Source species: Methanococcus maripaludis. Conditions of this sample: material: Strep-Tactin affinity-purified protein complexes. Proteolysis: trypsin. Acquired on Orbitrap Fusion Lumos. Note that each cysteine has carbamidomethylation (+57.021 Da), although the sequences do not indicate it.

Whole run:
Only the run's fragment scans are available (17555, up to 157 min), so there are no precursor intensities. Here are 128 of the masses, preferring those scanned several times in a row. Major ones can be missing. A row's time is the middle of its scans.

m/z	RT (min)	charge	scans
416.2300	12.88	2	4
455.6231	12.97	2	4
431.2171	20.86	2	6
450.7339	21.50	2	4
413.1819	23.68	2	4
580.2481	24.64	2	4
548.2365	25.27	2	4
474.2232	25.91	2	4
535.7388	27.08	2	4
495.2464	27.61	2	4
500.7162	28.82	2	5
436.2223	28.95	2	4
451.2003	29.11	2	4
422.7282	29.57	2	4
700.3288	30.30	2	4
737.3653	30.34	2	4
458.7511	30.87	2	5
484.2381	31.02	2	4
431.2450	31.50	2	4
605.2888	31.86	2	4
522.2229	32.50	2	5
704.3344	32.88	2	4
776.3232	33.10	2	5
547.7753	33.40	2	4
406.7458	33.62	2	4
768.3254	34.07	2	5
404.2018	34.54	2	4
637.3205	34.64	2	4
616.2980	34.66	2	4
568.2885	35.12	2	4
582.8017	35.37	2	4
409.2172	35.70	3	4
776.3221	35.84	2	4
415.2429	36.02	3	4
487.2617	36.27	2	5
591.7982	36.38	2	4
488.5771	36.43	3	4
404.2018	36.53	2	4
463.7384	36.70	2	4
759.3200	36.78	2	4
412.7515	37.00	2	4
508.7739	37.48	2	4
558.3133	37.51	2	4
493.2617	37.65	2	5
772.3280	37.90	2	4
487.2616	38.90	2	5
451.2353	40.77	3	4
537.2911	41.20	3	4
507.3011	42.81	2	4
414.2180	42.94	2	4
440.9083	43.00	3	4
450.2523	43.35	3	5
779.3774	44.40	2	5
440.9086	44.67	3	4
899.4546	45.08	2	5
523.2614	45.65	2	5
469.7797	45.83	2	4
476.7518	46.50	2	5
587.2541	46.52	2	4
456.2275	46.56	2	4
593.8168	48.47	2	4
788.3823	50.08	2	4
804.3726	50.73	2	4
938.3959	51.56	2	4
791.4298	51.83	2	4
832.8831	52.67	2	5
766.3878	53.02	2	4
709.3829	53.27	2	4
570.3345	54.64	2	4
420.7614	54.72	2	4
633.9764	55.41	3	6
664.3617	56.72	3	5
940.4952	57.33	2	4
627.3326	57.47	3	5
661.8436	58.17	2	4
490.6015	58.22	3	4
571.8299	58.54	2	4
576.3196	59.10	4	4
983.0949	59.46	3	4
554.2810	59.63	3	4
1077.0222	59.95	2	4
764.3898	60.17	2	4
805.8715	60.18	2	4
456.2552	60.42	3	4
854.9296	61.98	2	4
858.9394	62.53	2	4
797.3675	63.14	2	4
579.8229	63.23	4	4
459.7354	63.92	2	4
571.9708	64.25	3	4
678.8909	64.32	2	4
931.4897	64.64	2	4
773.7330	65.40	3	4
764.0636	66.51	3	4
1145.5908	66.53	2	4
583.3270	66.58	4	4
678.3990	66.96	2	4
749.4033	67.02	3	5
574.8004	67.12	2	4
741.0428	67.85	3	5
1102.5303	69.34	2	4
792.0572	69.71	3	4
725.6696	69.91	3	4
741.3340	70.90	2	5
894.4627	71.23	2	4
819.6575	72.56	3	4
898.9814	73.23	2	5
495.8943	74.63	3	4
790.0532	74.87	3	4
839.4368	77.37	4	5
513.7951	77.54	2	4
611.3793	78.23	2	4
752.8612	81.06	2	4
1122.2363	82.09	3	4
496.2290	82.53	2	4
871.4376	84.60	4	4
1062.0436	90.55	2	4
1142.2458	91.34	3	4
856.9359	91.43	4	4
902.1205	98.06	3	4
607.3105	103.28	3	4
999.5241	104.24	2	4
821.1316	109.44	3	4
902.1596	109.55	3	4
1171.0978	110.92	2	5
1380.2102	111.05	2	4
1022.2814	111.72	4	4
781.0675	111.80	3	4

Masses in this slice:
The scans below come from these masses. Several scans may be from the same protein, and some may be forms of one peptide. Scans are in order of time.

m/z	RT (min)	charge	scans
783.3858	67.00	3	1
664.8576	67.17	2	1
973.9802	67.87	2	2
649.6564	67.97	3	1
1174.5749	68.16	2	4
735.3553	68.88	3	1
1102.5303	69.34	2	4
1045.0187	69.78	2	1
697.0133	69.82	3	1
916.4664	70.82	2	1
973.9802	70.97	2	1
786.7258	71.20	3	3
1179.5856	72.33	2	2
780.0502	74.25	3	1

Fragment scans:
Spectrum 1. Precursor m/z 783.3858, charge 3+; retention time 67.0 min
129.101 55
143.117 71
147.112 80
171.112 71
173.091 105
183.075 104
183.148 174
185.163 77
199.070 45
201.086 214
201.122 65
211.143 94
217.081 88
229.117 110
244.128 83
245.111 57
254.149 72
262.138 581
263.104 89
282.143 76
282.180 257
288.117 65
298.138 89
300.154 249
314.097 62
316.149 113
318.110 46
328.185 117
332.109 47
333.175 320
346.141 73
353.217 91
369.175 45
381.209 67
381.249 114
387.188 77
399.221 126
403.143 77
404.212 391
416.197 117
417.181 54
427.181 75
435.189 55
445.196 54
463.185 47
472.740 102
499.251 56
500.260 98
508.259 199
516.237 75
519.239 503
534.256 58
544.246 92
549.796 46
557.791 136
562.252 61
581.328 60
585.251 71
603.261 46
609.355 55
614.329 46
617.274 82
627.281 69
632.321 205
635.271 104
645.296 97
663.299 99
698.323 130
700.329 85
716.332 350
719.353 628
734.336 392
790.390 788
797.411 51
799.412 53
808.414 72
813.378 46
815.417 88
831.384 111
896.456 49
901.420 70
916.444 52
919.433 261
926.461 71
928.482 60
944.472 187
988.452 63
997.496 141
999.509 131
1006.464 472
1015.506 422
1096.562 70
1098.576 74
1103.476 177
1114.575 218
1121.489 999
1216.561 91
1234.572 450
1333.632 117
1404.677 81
Peak identities: 147.11: y1, 262.14: y2, 333.18: y3, 404.21: y4, 519.24: y5, 632.32: y6, 719.35: y7, 790.39: y8, 919.43: y9, 1006.46: y10, 1121.49: y11, 1234.57: y12, 1333.63: y13, 1404.68: y14, 201.09: b2, 300.15: b3, 399.22: b4, 562.25: b5, 663.30: b6, 734.34: b7, 831.38: b8, 944.47: b9, 1015.51: b10, 1114.58: b11, 129.10: y1-H2O, 244.13: y2-H2O, 245.11: y2-NH3, 316.15: y3-NH3, 387.19: y4-NH3, 901.42: y9-H2O, 988.45: y10-H2O, 1103.48: y11-H2O, 1216.56: y12-H2O, 183.08: b2-H2O, 282.14: b3-H2O, 381.21: b4-H2O, 544.25: b5-H2O, 813.38: b8-H2O, 926.46: b9-H2O, 997.50: b10-H2O, 1096.56: b11-H2O, 173.09: a2, 534.26: a5, 143.12: AV-CO internal, 171.11: AV internal, 183.15: PI-CO internal, 199.07: SE-H2O internal, 201.12: SL internal, 211.14: PI internal, 217.08: SE internal, 229.12: LD internal, 263.10: VM[+31.9898] internal, 282.18: API internal, 288.12: SEA internal, 314.10: DSE-H2O internal, 328.19: VLD internal, 332.11: DSE internal, 353.22: APIA internal, 381.25: PIAV internal, 403.14: DSEA internal, 435.19: VM[+31.9898]TA internal, 609.36: PIAVLD internal
Leading candidate: EAVVM[+31.9898]TAPIAVLDSEASLDAADK
Match probability: 90%
Other candidates: -
Source protein: S-layer protein (slp, Q6M088)

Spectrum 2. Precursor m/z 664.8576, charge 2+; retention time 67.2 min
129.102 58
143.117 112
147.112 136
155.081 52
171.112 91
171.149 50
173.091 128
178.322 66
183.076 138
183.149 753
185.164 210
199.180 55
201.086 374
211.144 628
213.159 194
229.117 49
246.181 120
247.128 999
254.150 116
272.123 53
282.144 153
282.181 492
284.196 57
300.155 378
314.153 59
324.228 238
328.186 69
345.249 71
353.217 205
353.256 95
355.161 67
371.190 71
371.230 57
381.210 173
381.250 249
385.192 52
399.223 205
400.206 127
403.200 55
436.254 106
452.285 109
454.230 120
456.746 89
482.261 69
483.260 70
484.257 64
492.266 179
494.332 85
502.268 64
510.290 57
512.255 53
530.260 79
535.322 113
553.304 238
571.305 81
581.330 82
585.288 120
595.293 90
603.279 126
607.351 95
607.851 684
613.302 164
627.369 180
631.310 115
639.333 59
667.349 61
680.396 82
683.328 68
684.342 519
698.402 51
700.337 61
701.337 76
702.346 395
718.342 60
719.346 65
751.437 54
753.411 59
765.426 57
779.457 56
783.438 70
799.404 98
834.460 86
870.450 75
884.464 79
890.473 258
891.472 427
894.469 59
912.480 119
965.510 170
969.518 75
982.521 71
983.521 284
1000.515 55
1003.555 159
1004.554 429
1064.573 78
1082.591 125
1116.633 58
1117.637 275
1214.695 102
Against scan 1, the neutral mass is about 1019.43 Da lighter. Recurring here: that scan's b2, b3 and b4.
Peak identities: 247.13: y2, 627.37: y6, 698.40: y7, 201.09: b2, 300.16: b3, 399.22: b4, 530.26: b5, 631.31: b6, 702.35: b7, 799.40: b8, 912.48: b9, 983.52: b10, 1082.59: b11, 229.12: y2-H2O, 328.19: y3-H2O, 680.40: y7-H2O, 183.08: b2-H2O, 282.14: b3-H2O, 381.21: b4-H2O, 512.26: b5-H2O, 613.30: b6-H2O, 684.34: b7-H2O, 894.47: b9-H2O, 965.51: b10-H2O, 1064.57: b11-H2O, 173.09: a2, 371.23: a4, 502.27: a5, 282.18: API internal, 284.20: IAV internal, 353.22: APIA internal, 381.25: PIAV internal, 403.20: VMTA internal, 494.33: PIAVL internal
Leading candidate: EAVVMTAPIAVLD
Match probability: 99%
Other candidates: -
Source protein: S-layer protein (slp, Q6M088)

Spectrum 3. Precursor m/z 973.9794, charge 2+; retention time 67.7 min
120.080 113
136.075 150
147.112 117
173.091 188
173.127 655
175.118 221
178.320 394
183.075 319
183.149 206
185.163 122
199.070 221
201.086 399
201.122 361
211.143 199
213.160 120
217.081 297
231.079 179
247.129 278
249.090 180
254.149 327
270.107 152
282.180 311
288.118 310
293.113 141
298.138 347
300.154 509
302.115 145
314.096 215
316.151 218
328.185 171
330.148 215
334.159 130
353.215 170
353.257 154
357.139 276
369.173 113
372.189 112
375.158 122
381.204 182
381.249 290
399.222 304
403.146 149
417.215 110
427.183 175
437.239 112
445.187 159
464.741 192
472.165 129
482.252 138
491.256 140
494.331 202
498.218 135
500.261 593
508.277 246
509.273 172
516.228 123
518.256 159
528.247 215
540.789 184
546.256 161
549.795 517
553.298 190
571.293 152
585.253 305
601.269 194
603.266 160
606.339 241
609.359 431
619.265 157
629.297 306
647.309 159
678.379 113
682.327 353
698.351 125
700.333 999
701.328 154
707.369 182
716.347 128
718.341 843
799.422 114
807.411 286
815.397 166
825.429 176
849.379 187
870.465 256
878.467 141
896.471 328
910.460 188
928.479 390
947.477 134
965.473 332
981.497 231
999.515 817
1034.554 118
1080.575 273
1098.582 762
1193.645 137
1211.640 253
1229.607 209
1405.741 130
Against scan 2, the neutral mass is about 618.24 Da heavier. The peaks in common include that scan's b2, b3, b4 and y2.
Peak identities: 247.13: y2, 334.16: y3, 849.38: y8, 201.09: b2, 300.15: b3, 399.22: b4, 546.26: b5, 647.31: b6, 718.34: b7, 815.40: b8, 928.48: b9, 999.52: b10, 1098.58: b11, 316.15: y3-H2O, 516.23: y5-H2O, 603.27: y6-H2O, 183.08: b2-H2O, 528.25: b5-H2O, 629.30: b6-H2O, 700.33: b7-H2O, 910.46: b9-H2O, 981.50: b10-H2O, 1080.58: b11-H2O, 1193.65: b12-H2O, 173.09: a2, 965.47: prec-NH3++, 270.11: SEA-H2O internal, 282.18: API internal, 288.12: SEA internal, 328.19: VLD internal, 353.22: APIA internal, 381.25: PIAV internal, 403.15: DSEA internal, 417.22: AVVM[+15.9949] internal, 494.33: PIAVL internal, 609.36: PIAVLD internal
Leading candidate: EAVVM[+15.9949]TAPIAVLDSEASLD
Match probability: 99%
Other candidates: -
Source protein: S-layer protein (slp, Q6M088)

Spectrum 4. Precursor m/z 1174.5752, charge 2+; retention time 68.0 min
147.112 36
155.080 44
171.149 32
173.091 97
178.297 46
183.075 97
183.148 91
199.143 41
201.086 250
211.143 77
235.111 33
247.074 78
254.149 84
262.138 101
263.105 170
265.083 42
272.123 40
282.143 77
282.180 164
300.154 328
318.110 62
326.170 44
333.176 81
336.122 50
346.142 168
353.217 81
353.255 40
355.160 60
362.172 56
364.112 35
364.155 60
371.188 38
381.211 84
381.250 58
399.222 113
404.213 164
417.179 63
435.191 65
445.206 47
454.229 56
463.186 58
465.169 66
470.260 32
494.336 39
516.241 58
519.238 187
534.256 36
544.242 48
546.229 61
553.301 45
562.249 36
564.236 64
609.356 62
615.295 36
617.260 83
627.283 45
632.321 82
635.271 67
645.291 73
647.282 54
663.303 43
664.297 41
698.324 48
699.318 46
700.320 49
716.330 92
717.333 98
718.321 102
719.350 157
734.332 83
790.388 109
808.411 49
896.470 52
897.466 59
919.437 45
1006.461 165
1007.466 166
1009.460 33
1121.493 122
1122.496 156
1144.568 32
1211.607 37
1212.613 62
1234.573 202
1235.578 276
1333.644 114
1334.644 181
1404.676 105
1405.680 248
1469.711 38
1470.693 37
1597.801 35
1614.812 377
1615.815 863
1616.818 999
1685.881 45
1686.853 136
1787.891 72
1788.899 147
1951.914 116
The same neutral mass as scan 1, in a different charge state. The peaks in common include scan 1's y7, y8, y9, y10, y11, y12, y13 and y14.
Peak identities: 147.11: y1, 262.14: y2, 333.18: y3, 404.21: y4, 519.24: y5, 632.32: y6, 719.35: y7, 790.39: y8, 919.44: y9, 1006.46: y10, 1121.49: y11, 1234.57: y12, 1333.64: y13, 1404.68: y14, 1614.81: y16, 201.09: b2, 300.15: b3, 399.22: b4, 562.25: b5, 663.30: b6, 734.33: b7, 615.30: y6-NH3, 1597.80: y16-NH3, 183.08: b2-H2O, 282.14: b3-H2O, 381.21: b4-H2O, 544.24: b5-H2O, 645.29: b6-H2O, 716.33: b7-H2O, 173.09: a2, 534.26: a5, 282.18: API internal, 318.11: M[+31.9898]TA-H2O internal, 336.12: M[+31.9898]TA internal, 353.22: APIA internal, 362.17: VVM[+31.9898] internal, 371.19: LDAA internal, 381.25: PIAV internal, 435.19: VM[+31.9898]TA internal, 609.36: PIAVLD internal, 1007.47: y10 13C, 1122.50: y11 13C, 1235.58: y12 13C, 1334.64: y13 13C
Leading candidate: EAVVM[+31.9898]TAPIAVLDSEASLDAADK
Match probability: 90%
Other candidates: -
Source protein: S-layer protein (slp, Q6M088)

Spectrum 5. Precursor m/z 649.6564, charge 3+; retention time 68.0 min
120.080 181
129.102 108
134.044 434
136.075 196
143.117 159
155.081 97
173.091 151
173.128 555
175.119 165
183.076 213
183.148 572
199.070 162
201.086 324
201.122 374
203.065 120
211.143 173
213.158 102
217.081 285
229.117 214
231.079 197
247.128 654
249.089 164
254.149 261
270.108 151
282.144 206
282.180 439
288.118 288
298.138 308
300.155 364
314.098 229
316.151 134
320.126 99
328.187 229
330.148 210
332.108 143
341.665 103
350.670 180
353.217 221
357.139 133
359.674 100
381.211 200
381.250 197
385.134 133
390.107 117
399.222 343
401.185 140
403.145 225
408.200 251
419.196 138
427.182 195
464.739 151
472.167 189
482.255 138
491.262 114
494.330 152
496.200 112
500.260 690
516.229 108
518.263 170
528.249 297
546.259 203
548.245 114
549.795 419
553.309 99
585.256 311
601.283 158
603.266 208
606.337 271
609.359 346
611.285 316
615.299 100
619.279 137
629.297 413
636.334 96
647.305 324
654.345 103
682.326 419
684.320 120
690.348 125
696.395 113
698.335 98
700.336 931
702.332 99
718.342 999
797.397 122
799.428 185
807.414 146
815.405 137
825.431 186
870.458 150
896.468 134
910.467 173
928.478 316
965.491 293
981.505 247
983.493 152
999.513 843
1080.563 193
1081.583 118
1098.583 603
The same neutral mass as scan 3, at another charge and at about the same time. Recurring here: that scan's b4, b5, b6, b7, b9, b10, b11 and y2.
Peak identities: 134.04: y1, 247.13: y2, 201.09: b2, 300.16: b3, 399.22: b4, 546.26: b5, 647.31: b6, 718.34: b7, 928.48: b9, 999.51: b10, 1098.58: b11, 229.12: y2-H2O, 316.15: y3-H2O, 516.23: y5-H2O, 603.27: y6-H2O, 183.08: b2-H2O, 282.14: b3-H2O, 381.21: b4-H2O, 528.25: b5-H2O, 629.30: b6-H2O, 654.35: b7-CH4SO, 700.34: b7-H2O, 910.47: b9-H2O, 981.51: b10-H2O, 1080.56: b11-H2O, 173.09: a2, 518.26: a5, 690.35: a7, 270.11: SEA-H2O internal, 282.18: API internal, 288.12: SEA internal, 314.10: DSE-H2O internal, 320.13: M[+15.9949]TA internal, 328.19: VLD internal, 332.11: DSE internal, 353.22: APIA internal, 381.25: PIAV internal, 403.15: DSEA internal, 419.20: VM[+15.9949]TA internal, 494.33: PIAVL internal, 609.36: PIAVLD internal
Leading candidate: EAVVM[+15.9949]TAPIAVLDSEASLD
Match probability: 99%
Other candidates: -
Source protein: S-layer protein (slp, Q6M088)

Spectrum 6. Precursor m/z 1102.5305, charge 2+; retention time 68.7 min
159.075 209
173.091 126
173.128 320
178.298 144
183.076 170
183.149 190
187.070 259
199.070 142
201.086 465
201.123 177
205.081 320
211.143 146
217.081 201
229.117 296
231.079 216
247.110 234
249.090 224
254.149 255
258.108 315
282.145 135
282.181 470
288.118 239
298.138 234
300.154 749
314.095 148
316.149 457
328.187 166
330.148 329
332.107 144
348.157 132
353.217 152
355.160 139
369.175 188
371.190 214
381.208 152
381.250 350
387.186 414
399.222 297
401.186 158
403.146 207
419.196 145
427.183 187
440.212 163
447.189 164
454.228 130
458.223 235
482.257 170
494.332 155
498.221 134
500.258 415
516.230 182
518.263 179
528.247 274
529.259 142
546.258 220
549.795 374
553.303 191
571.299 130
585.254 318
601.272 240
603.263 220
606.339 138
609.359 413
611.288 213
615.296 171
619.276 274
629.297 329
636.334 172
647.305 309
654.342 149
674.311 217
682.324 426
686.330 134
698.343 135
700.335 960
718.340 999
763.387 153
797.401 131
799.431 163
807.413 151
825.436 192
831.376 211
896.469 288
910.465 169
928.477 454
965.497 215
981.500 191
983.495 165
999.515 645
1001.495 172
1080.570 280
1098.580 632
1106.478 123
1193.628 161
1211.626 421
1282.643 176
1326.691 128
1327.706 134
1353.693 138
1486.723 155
Compared with scan 5, the neutral mass is about 257.10 Da heavier. Recurring here: scan 5's b3, b4, b5, b6, b7, b9, b10 and b11.
Peak identities: 205.08: y2, 1106.48: y11, 1486.72: y15, 201.09: b2, 300.15: b3, 399.22: b4, 546.26: b5, 647.31: b6, 718.34: b7, 928.48: b9, 999.52: b10, 1098.58: b11, 1326.69: b13, 187.07: y2-H2O, 258.11: y3-H2O, 183.08: b2-H2O, 282.15: b3-H2O, 381.21: b4-H2O, 482.26: b5-CH4SO, 528.25: b5-H2O, 629.30: b6-H2O, 654.34: b7-CH4SO, 700.34: b7-H2O, 910.47: b9-H2O, 981.50: b10-H2O, 1080.57: b11-H2O, 173.09: a2, 518.26: a5, 282.18: API internal, 288.12: SEA internal, 298.14: LDS-H2O internal, 314.10: DSE-H2O internal, 316.15: LDS internal, 328.19: VLD internal, 330.15: VM[+15.9949]T-H2O internal, 332.11: DSE internal, 348.16: VM[+15.9949]T internal, 353.22: APIA internal, 371.19: LDAA internal, 381.25: PIAV internal, 387.19: ASLD internal, 403.15: DSEA internal, 419.20: VM[+15.9949]TA internal, 494.33: PIAVL internal, 609.36: PIAVLD internal
Leading candidate: EAVVM[+15.9949]TAPIAVLDSEASLDAAD
Match probability: 99%
Other candidates: -
Source protein: S-layer protein (slp, Q6M088)

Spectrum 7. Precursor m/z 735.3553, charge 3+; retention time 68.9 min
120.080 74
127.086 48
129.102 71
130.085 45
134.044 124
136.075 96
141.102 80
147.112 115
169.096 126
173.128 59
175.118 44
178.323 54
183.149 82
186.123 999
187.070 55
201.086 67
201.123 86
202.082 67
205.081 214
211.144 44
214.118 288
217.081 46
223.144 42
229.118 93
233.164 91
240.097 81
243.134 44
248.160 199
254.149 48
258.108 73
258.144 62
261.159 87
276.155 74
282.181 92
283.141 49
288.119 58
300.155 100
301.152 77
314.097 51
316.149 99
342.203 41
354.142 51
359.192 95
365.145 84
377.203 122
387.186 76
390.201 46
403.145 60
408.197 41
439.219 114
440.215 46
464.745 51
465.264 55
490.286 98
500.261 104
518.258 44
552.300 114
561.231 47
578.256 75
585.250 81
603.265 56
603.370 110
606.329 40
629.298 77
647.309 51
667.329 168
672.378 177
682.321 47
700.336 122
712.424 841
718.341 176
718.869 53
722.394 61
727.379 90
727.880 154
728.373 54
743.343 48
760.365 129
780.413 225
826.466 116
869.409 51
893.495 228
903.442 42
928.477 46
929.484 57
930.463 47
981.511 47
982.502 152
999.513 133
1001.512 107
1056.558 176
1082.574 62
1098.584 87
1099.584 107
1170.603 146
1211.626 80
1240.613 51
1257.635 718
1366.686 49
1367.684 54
The same neutral mass as scan 6, in a different charge state and at about the same time. The peaks in common include scan 6's b2, b3, b6, b7, b9, b10, b11 and y2.
Peak identities: 134.04: y1, 205.08: y2, 201.09: b2, 300.16: b3, 647.31: b6, 718.34: b7, 928.48: b9, 999.51: b10, 1098.58: b11, 187.07: y2-H2O, 258.11: y3-H2O, 629.30: b6-H2O, 700.34: b7-H2O, 981.51: b10-H2O, 1099.58: b11 13C
Leading candidate: EAVVM[+15.9949]TAPIAVLDSEASLDAAD
Match probability: 90%
Other candidates: -
Source protein: S-layer protein (slp, Q6M088)

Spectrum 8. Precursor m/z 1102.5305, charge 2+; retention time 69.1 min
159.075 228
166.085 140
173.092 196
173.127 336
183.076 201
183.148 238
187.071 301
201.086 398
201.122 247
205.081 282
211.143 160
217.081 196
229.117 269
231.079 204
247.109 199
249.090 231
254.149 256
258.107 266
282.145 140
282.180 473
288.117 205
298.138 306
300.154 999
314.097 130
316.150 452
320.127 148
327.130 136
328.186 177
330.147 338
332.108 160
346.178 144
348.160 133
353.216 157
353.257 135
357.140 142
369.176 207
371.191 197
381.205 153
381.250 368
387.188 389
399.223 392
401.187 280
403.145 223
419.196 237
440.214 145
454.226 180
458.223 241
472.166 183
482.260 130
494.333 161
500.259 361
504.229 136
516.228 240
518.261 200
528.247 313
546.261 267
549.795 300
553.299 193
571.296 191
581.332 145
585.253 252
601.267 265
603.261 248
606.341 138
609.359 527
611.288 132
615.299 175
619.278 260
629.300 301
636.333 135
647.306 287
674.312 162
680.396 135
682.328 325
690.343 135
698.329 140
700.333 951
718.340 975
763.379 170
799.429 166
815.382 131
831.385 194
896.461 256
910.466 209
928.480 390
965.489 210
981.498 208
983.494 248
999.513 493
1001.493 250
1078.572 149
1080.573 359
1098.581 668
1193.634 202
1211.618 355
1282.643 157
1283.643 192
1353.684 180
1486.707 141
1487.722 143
The same precursor as scan 6 and at about the same time. Shared peaks include scan 6's b5, b6, b7, b9, b10, b11, y2 and y15.
Peak identities: 205.08: y2, 504.23: y5, 1486.71: y15, 201.09: b2, 300.15: b3, 399.22: b4, 546.26: b5, 647.31: b6, 718.34: b7, 815.38: b8, 928.48: b9, 999.51: b10, 1098.58: b11, 187.07: y2-H2O, 258.11: y3-H2O, 183.08: b2-H2O, 282.15: b3-H2O, 482.26: b5-CH4SO, 528.25: b5-H2O, 629.30: b6-H2O, 700.33: b7-H2O, 910.47: b9-H2O, 981.50: b10-H2O, 1080.57: b11-H2O, 173.09: a2, 518.26: a5, 690.34: a7, 282.18: API internal, 288.12: SEA internal, 298.14: LDS-H2O internal, 314.10: DSE-H2O internal, 316.15: LDS internal, 320.13: M[+15.9949]TA internal, 328.19: VLD internal, 330.15: VM[+15.9949]T-H2O internal, 332.11: DSE internal, 346.18: VVM[+15.9949] internal, 348.16: VM[+15.9949]T internal, 353.22: APIA internal, 371.19: LDAA internal, 381.25: PIAV internal, 387.19: ASLD internal, 403.15: DSEA internal, 419.20: VM[+15.9949]TA internal, 494.33: PIAVL internal, 609.36: PIAVLD internal, 1487.72: y15 13C
Leading candidate: EAVVM[+15.9949]TAPIAVLDSEASLDAAD
Match probability: 99%
Other candidates: -
Source protein: S-layer protein (slp, Q6M088)

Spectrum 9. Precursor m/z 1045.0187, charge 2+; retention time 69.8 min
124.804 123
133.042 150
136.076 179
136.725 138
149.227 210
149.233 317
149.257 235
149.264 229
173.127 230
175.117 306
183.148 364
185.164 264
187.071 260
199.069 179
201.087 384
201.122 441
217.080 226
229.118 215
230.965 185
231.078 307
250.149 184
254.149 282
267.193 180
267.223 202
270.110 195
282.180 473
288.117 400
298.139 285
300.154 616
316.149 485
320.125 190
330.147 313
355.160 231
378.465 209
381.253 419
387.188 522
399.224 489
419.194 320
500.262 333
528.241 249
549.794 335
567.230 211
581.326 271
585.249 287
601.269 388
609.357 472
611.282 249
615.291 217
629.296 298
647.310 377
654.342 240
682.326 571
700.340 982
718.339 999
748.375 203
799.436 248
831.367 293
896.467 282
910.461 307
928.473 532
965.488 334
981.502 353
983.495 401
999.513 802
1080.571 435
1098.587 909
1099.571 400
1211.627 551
Relative to scan 7, this peptide measures about 115.02 Da lighter. Recurring here: scan 7's b2, b3, b6, b7, b9, b10 and b11.
Peak identities: 201.09: b2, 300.15: b3, 399.22: b4, 647.31: b6, 718.34: b7, 928.47: b9, 999.51: b10, 1098.59: b11, 528.24: b5-H2O, 629.30: b6-H2O, 654.34: b7-CH4SO, 700.34: b7-H2O, 910.46: b9-H2O, 981.50: b10-H2O, 1080.57: b11-H2O, 270.11: SEA-H2O internal, 282.18: API internal, 288.12: SEA internal, 298.14: LDS-H2O internal, 316.15: LDS internal, 320.13: M[+15.9949]TA internal, 387.19: ASLD internal, 419.19: VM[+15.9949]TA internal, 609.36: PIAVLD internal
Leading candidate: EAVVM[+15.9949]TAPIAVLDSEASLDAA
Match probability: 90%
Other candidates: -
Source protein: S-layer protein (slp, Q6M088)

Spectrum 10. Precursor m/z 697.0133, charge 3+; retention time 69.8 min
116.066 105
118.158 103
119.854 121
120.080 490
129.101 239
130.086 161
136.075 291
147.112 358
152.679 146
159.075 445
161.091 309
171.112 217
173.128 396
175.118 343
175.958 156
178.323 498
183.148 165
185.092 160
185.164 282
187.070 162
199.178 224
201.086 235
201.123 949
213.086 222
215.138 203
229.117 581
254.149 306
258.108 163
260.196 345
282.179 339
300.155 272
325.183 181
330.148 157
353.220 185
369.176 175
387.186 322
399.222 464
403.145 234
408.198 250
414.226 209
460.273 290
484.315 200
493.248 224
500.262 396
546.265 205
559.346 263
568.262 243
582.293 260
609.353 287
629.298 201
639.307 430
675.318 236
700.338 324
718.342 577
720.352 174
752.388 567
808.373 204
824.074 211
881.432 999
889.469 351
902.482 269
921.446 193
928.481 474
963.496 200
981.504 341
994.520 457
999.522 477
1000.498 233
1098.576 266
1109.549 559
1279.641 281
Same neutral mass as scan 9, at another charge and at about the same time. Recurring here: scan 9's b2, b3, b4, b7, b9, b10 and b11.
Peak identities: 161.09: y2, 201.09: b2, 300.16: b3, 399.22: b4, 546.27: b5, 718.34: b7, 928.48: b9, 999.52: b10, 1098.58: b11, 258.11: y3-H2O, 629.30: b6-H2O, 700.34: b7-H2O, 981.50: b10-H2O
Leading candidate: EAVVM[+15.9949]TAPIAVLDSEASLDAA
Match probability: 90%
Other candidates: -
Source protein: S-layer protein (slp, Q6M088)

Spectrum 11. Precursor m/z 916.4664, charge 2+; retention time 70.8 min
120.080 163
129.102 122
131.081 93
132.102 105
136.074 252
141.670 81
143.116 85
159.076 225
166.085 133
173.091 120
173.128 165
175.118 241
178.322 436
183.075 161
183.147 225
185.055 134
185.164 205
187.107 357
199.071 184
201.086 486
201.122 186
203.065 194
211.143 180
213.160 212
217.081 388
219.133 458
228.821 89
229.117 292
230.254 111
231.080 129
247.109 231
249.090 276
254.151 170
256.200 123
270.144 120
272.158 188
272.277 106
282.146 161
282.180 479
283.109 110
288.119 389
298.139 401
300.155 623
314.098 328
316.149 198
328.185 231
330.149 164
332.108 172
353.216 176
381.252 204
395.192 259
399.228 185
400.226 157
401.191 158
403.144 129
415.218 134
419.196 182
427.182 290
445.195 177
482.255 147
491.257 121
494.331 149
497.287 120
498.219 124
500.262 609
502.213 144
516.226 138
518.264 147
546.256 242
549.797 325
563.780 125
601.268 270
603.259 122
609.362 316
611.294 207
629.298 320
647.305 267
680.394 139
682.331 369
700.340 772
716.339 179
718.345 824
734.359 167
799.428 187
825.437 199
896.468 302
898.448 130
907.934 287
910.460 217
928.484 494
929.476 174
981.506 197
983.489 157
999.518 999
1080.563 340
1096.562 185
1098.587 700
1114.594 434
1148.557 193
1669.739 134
Compared with scan 3, this peptide measures about 115.03 Da lighter. Shared peaks include scan 3's b3, b4, b5, b6, b7, b9, b10 and b11. Shifted by that mass: that scan's y2 to 132.10 (y1 here), y3 to 219.13 (y2 here), y8 to 734.36 (y7 here).
Peak identities: 132.10: y1, 219.13: y2, 734.36: y7, 1114.59: y11, 201.09: b2, 300.16: b3, 399.23: b4, 546.26: b5, 647.31: b6, 718.35: b7, 928.48: b9, 999.52: b10, 1098.59: b11, 201.12: y2-H2O, 603.26: y6-H2O, 716.34: y7-H2O, 183.08: b2-H2O, 282.15: b3-H2O, 629.30: b6-H2O, 700.34: b7-H2O, 910.46: b9-H2O, 981.51: b10-H2O, 1080.56: b11-H2O, 173.09: a2, 272.16: a3, 518.26: a5, 270.14: TAP internal, 282.18: API internal, 288.12: SEA internal, 298.14: LDS-H2O internal, 314.10: DSE-H2O internal, 316.15: LDS internal, 328.19: VLD internal, 332.11: DSE internal, 353.22: APIA internal, 403.14: DSEA internal, 415.22: VLDS internal, 419.20: VM[+15.9949]TA internal, 445.20: LDSE internal, 494.33: PIAVL internal, 609.36: PIAVLD internal
Leading candidate: EAVVM[+15.9949]TAPIAVLDSEASL
Match probability: 99%
Other candidates: -
Source protein: S-layer protein (slp, Q6M088)

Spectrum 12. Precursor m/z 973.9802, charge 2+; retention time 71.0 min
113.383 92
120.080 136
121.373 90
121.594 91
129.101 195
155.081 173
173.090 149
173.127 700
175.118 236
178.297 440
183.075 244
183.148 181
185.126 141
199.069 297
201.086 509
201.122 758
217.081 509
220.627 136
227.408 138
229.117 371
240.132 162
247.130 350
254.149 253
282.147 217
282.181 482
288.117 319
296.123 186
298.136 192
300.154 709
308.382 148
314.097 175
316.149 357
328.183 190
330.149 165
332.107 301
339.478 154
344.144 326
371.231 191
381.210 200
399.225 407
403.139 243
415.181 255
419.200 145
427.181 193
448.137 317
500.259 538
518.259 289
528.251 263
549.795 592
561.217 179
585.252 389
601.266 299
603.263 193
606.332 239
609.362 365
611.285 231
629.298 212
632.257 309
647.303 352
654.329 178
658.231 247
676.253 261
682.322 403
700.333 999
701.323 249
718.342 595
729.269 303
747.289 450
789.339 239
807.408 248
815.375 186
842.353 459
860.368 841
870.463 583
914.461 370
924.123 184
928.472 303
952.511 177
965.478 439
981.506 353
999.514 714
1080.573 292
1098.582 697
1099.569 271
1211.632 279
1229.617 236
Same neutral mass as scan 5, at another charge, but 3 min later. Recurring here: scan 5's b3, b4, b6, b7, b9, b10, b11 and y2.
Peak identities: 247.13: y2, 1229.62: y12, 201.09: b2, 300.15: b3, 399.23: b4, 647.30: b6, 718.34: b7, 928.47: b9, 999.51: b10, 1098.58: b11, 229.12: y2-H2O, 316.15: y3-H2O, 603.26: y6-H2O, 183.08: b2-H2O, 282.15: b3-H2O, 381.21: b4-H2O, 528.25: b5-H2O, 629.30: b6-H2O, 700.33: b7-H2O, 981.51: b10-H2O, 1080.57: b11-H2O, 173.09: a2, 371.23: a4, 965.48: prec-NH3++, 282.18: API internal, 288.12: SEA internal, 314.10: DSE-H2O internal, 328.18: VLD internal, 332.11: DSE internal, 609.36: PIAVLD internal
Leading candidate: EAVVM[+15.9949]TAPIAVLDSEASLD
Match probability: 99%
Other candidates: -
Source protein: S-layer protein (slp, Q6M088)

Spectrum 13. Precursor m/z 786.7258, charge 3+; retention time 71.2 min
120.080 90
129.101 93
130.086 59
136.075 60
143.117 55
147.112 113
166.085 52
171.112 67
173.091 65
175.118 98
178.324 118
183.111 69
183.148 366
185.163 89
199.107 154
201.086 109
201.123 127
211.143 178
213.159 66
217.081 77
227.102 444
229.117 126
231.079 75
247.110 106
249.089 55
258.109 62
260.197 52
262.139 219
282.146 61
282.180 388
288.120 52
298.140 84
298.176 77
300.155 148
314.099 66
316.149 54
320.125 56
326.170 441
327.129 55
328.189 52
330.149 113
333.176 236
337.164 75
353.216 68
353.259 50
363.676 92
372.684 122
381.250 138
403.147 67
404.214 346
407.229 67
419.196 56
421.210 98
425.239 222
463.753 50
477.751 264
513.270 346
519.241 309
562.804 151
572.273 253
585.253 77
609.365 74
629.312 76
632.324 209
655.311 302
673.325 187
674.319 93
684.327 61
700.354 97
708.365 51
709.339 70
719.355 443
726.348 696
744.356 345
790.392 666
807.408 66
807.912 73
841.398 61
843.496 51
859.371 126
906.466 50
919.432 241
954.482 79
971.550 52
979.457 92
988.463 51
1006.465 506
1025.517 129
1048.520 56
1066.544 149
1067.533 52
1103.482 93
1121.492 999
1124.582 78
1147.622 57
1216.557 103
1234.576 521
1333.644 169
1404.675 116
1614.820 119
Compared with scan 4, the neutral mass is about 10.02 Da heavier. Shared peaks include that scan's y8, y9, y10, y11, y12, y13, y14 and y16. Shifted by that mass: scan 4's b5 to 572.27, b6 to 673.33, b7 to 744.36.
Peak identities: 147.11: y1, 262.14: y2, 333.18: y3, 404.21: y4, 519.24: y5, 632.32: y6, 719.36: y7, 790.39: y8, 919.43: y9, 1006.47: y10, 1121.49: y11, 1234.58: y12, 1333.64: y13, 1404.68: y14, 1614.82: y16, 807.91: y16++, 1066.54: y21++, 227.10: b2, 326.17: b3, 425.24: b4, 572.27: b5, 673.33: b6, 744.36: b7, 954.48: b9, 1025.52: b10, 129.10: y1-H2O, 130.09: y1-NH3, 316.15: y3-NH3, 988.46: y10-H2O, 1103.48: y11-H2O, 1216.56: y12-H2O, 407.23: b4-H2O, 655.31: b6-H2O, 726.35: b7-H2O, 199.11: a2, 298.18: a3, 143.12: AV-CO internal, 171.11: AV internal, 173.09: TA internal, 183.11: SL-H2O internal, 183.15: PI-CO internal, 185.16: VL-CO internal, 201.09: EA internal, 201.12: SL internal, 211.14: PI internal, 213.16: VL internal, 217.08: SE internal, 229.12: LD internal, 231.08: M[+15.9949]T-H2O internal, 247.11: VM[+15.9949] internal, 249.09: M[+15.9949]T internal, 258.11: DAA internal, 282.18: API internal, 288.12: SEA internal, 300.16: LDA internal, 320.13: M[+15.9949]TA internal, 353.22: APIA internal, 381.25: PIAV internal, 403.15: DSEA internal, 419.20: VM[+15.9949]TA internal
Leading candidate: [+26.0157]-EAVVM[+15.9949]TAPIAVLDSEASLDAADK
Match probability: 75%
Other candidates: -
Source protein: S-layer protein (slp, Q6M088), if the peptide is right

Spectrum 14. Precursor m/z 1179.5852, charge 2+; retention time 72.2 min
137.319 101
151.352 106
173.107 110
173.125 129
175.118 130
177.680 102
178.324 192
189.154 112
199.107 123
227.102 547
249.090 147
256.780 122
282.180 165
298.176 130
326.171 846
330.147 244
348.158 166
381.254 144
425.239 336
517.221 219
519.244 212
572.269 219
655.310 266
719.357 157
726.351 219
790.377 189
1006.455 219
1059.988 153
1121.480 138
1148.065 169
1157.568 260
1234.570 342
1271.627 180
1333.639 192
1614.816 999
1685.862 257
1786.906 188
Relative to scan 4, this peptide measures about 10.02 Da heavier. The peaks in common include that scan's y5, y7, y10, y11, y12, y13 and y16. Shifted by that mass: scan 4's b5 to 572.27.
Peak identities: 519.24: y5, 719.36: y7, 1006.46: y10, 1121.48: y11, 1234.57: y12, 1333.64: y13, 1614.82: y16, 1685.86: y17, 1786.91: y18, 227.10: b2, 326.17: b3, 425.24: b4, 572.27: b5, 655.31: b6-H2O, 726.35: b7-H2O, 199.11: a2, 298.18: a3, 249.09: M[+15.9949]T internal, 282.18: API internal, 330.15: VM[+15.9949]T-H2O internal, 348.16: VM[+15.9949]T internal
Leading candidate: [+26.0157]-EAVVM[+15.9949]TAPIAVLDSEASLDAADK
Match probability: 90%
Other candidates: -
Source protein: S-layer protein (slp, Q6M088)

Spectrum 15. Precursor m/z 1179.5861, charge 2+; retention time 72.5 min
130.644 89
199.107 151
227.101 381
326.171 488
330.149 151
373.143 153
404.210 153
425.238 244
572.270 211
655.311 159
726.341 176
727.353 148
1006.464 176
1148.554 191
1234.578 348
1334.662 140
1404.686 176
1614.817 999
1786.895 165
Peak identities: 404.21: y4, 1006.46: y10, 1234.58: y12, 1404.69: y14, 1614.82: y16, 1786.90: y18, 227.10: b2, 326.17: b3, 425.24: b4, 572.27: b5, 655.31: b6-H2O, 726.34: b7-H2O, 199.11: a2
Leading candidate: [+26.0157]-EAVVM[+15.9949]TAPIAVLDSEASLDAADK
Match probability: 40%
Other candidates: -
Source protein: S-layer protein (slp, Q6M088), if the peptide is right

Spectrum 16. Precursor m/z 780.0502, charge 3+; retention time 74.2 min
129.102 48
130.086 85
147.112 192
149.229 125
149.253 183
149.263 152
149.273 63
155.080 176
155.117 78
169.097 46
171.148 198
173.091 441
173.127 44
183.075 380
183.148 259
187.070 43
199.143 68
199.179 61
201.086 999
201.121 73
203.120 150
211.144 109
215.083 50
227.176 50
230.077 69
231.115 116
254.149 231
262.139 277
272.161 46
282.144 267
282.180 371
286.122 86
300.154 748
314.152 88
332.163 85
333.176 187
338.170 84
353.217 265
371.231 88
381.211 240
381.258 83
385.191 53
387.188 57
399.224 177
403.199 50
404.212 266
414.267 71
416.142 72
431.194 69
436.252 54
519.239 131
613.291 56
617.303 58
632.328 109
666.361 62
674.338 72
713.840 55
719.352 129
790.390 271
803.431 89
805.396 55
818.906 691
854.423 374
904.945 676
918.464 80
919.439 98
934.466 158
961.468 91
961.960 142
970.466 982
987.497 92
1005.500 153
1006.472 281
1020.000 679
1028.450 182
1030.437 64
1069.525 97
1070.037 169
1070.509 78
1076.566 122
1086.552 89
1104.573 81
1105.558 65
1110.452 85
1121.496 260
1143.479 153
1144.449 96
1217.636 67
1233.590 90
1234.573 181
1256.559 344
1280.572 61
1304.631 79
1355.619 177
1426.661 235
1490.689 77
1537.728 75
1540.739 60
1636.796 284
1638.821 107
Peak identities: -
Leading candidate: no confident match

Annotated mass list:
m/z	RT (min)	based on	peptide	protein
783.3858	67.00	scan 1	EAVVM[+31.9898]TAPIAVLDSEASLDAADK	slp
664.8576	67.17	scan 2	EAVVMTAPIAVLD	slp
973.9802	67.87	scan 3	EAVVM[+15.9949]TAPIAVLDSEASLD	slp
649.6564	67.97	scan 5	EAVVM[+15.9949]TAPIAVLDSEASLD	slp
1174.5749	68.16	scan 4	EAVVM[+31.9898]TAPIAVLDSEASLDAADK	slp
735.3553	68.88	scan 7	EAVVM[+15.9949]TAPIAVLDSEASLDAAD	slp
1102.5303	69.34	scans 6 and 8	EAVVM[+15.9949]TAPIAVLDSEASLDAAD	slp
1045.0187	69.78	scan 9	EAVVM[+15.9949]TAPIAVLDSEASLDAA	slp
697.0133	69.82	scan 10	EAVVM[+15.9949]TAPIAVLDSEASLDAA	slp
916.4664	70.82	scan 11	EAVVM[+15.9949]TAPIAVLDSEASL	slp
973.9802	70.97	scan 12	EAVVM[+15.9949]TAPIAVLDSEASLD	slp
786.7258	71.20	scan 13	[+26.0157]-EAVVM[+15.9949]TAPIAVLDSEASLDAADK (uncertain)	slp, if the peptide is right
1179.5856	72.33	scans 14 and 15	[+26.0157]-EAVVM[+15.9949]TAPIAVLDSEASLDAADK	slp
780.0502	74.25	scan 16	unknown	-

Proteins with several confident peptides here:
- Scans 1, 2, 3, 4, 5, 6, 7, 8, 9, 10, 11, 12 and 14: 6 peptides of S-layer protein (slp, Q6M088). These scans cover residues 486-508 of its 575 residues. Scans 13 and 15 may belong here too.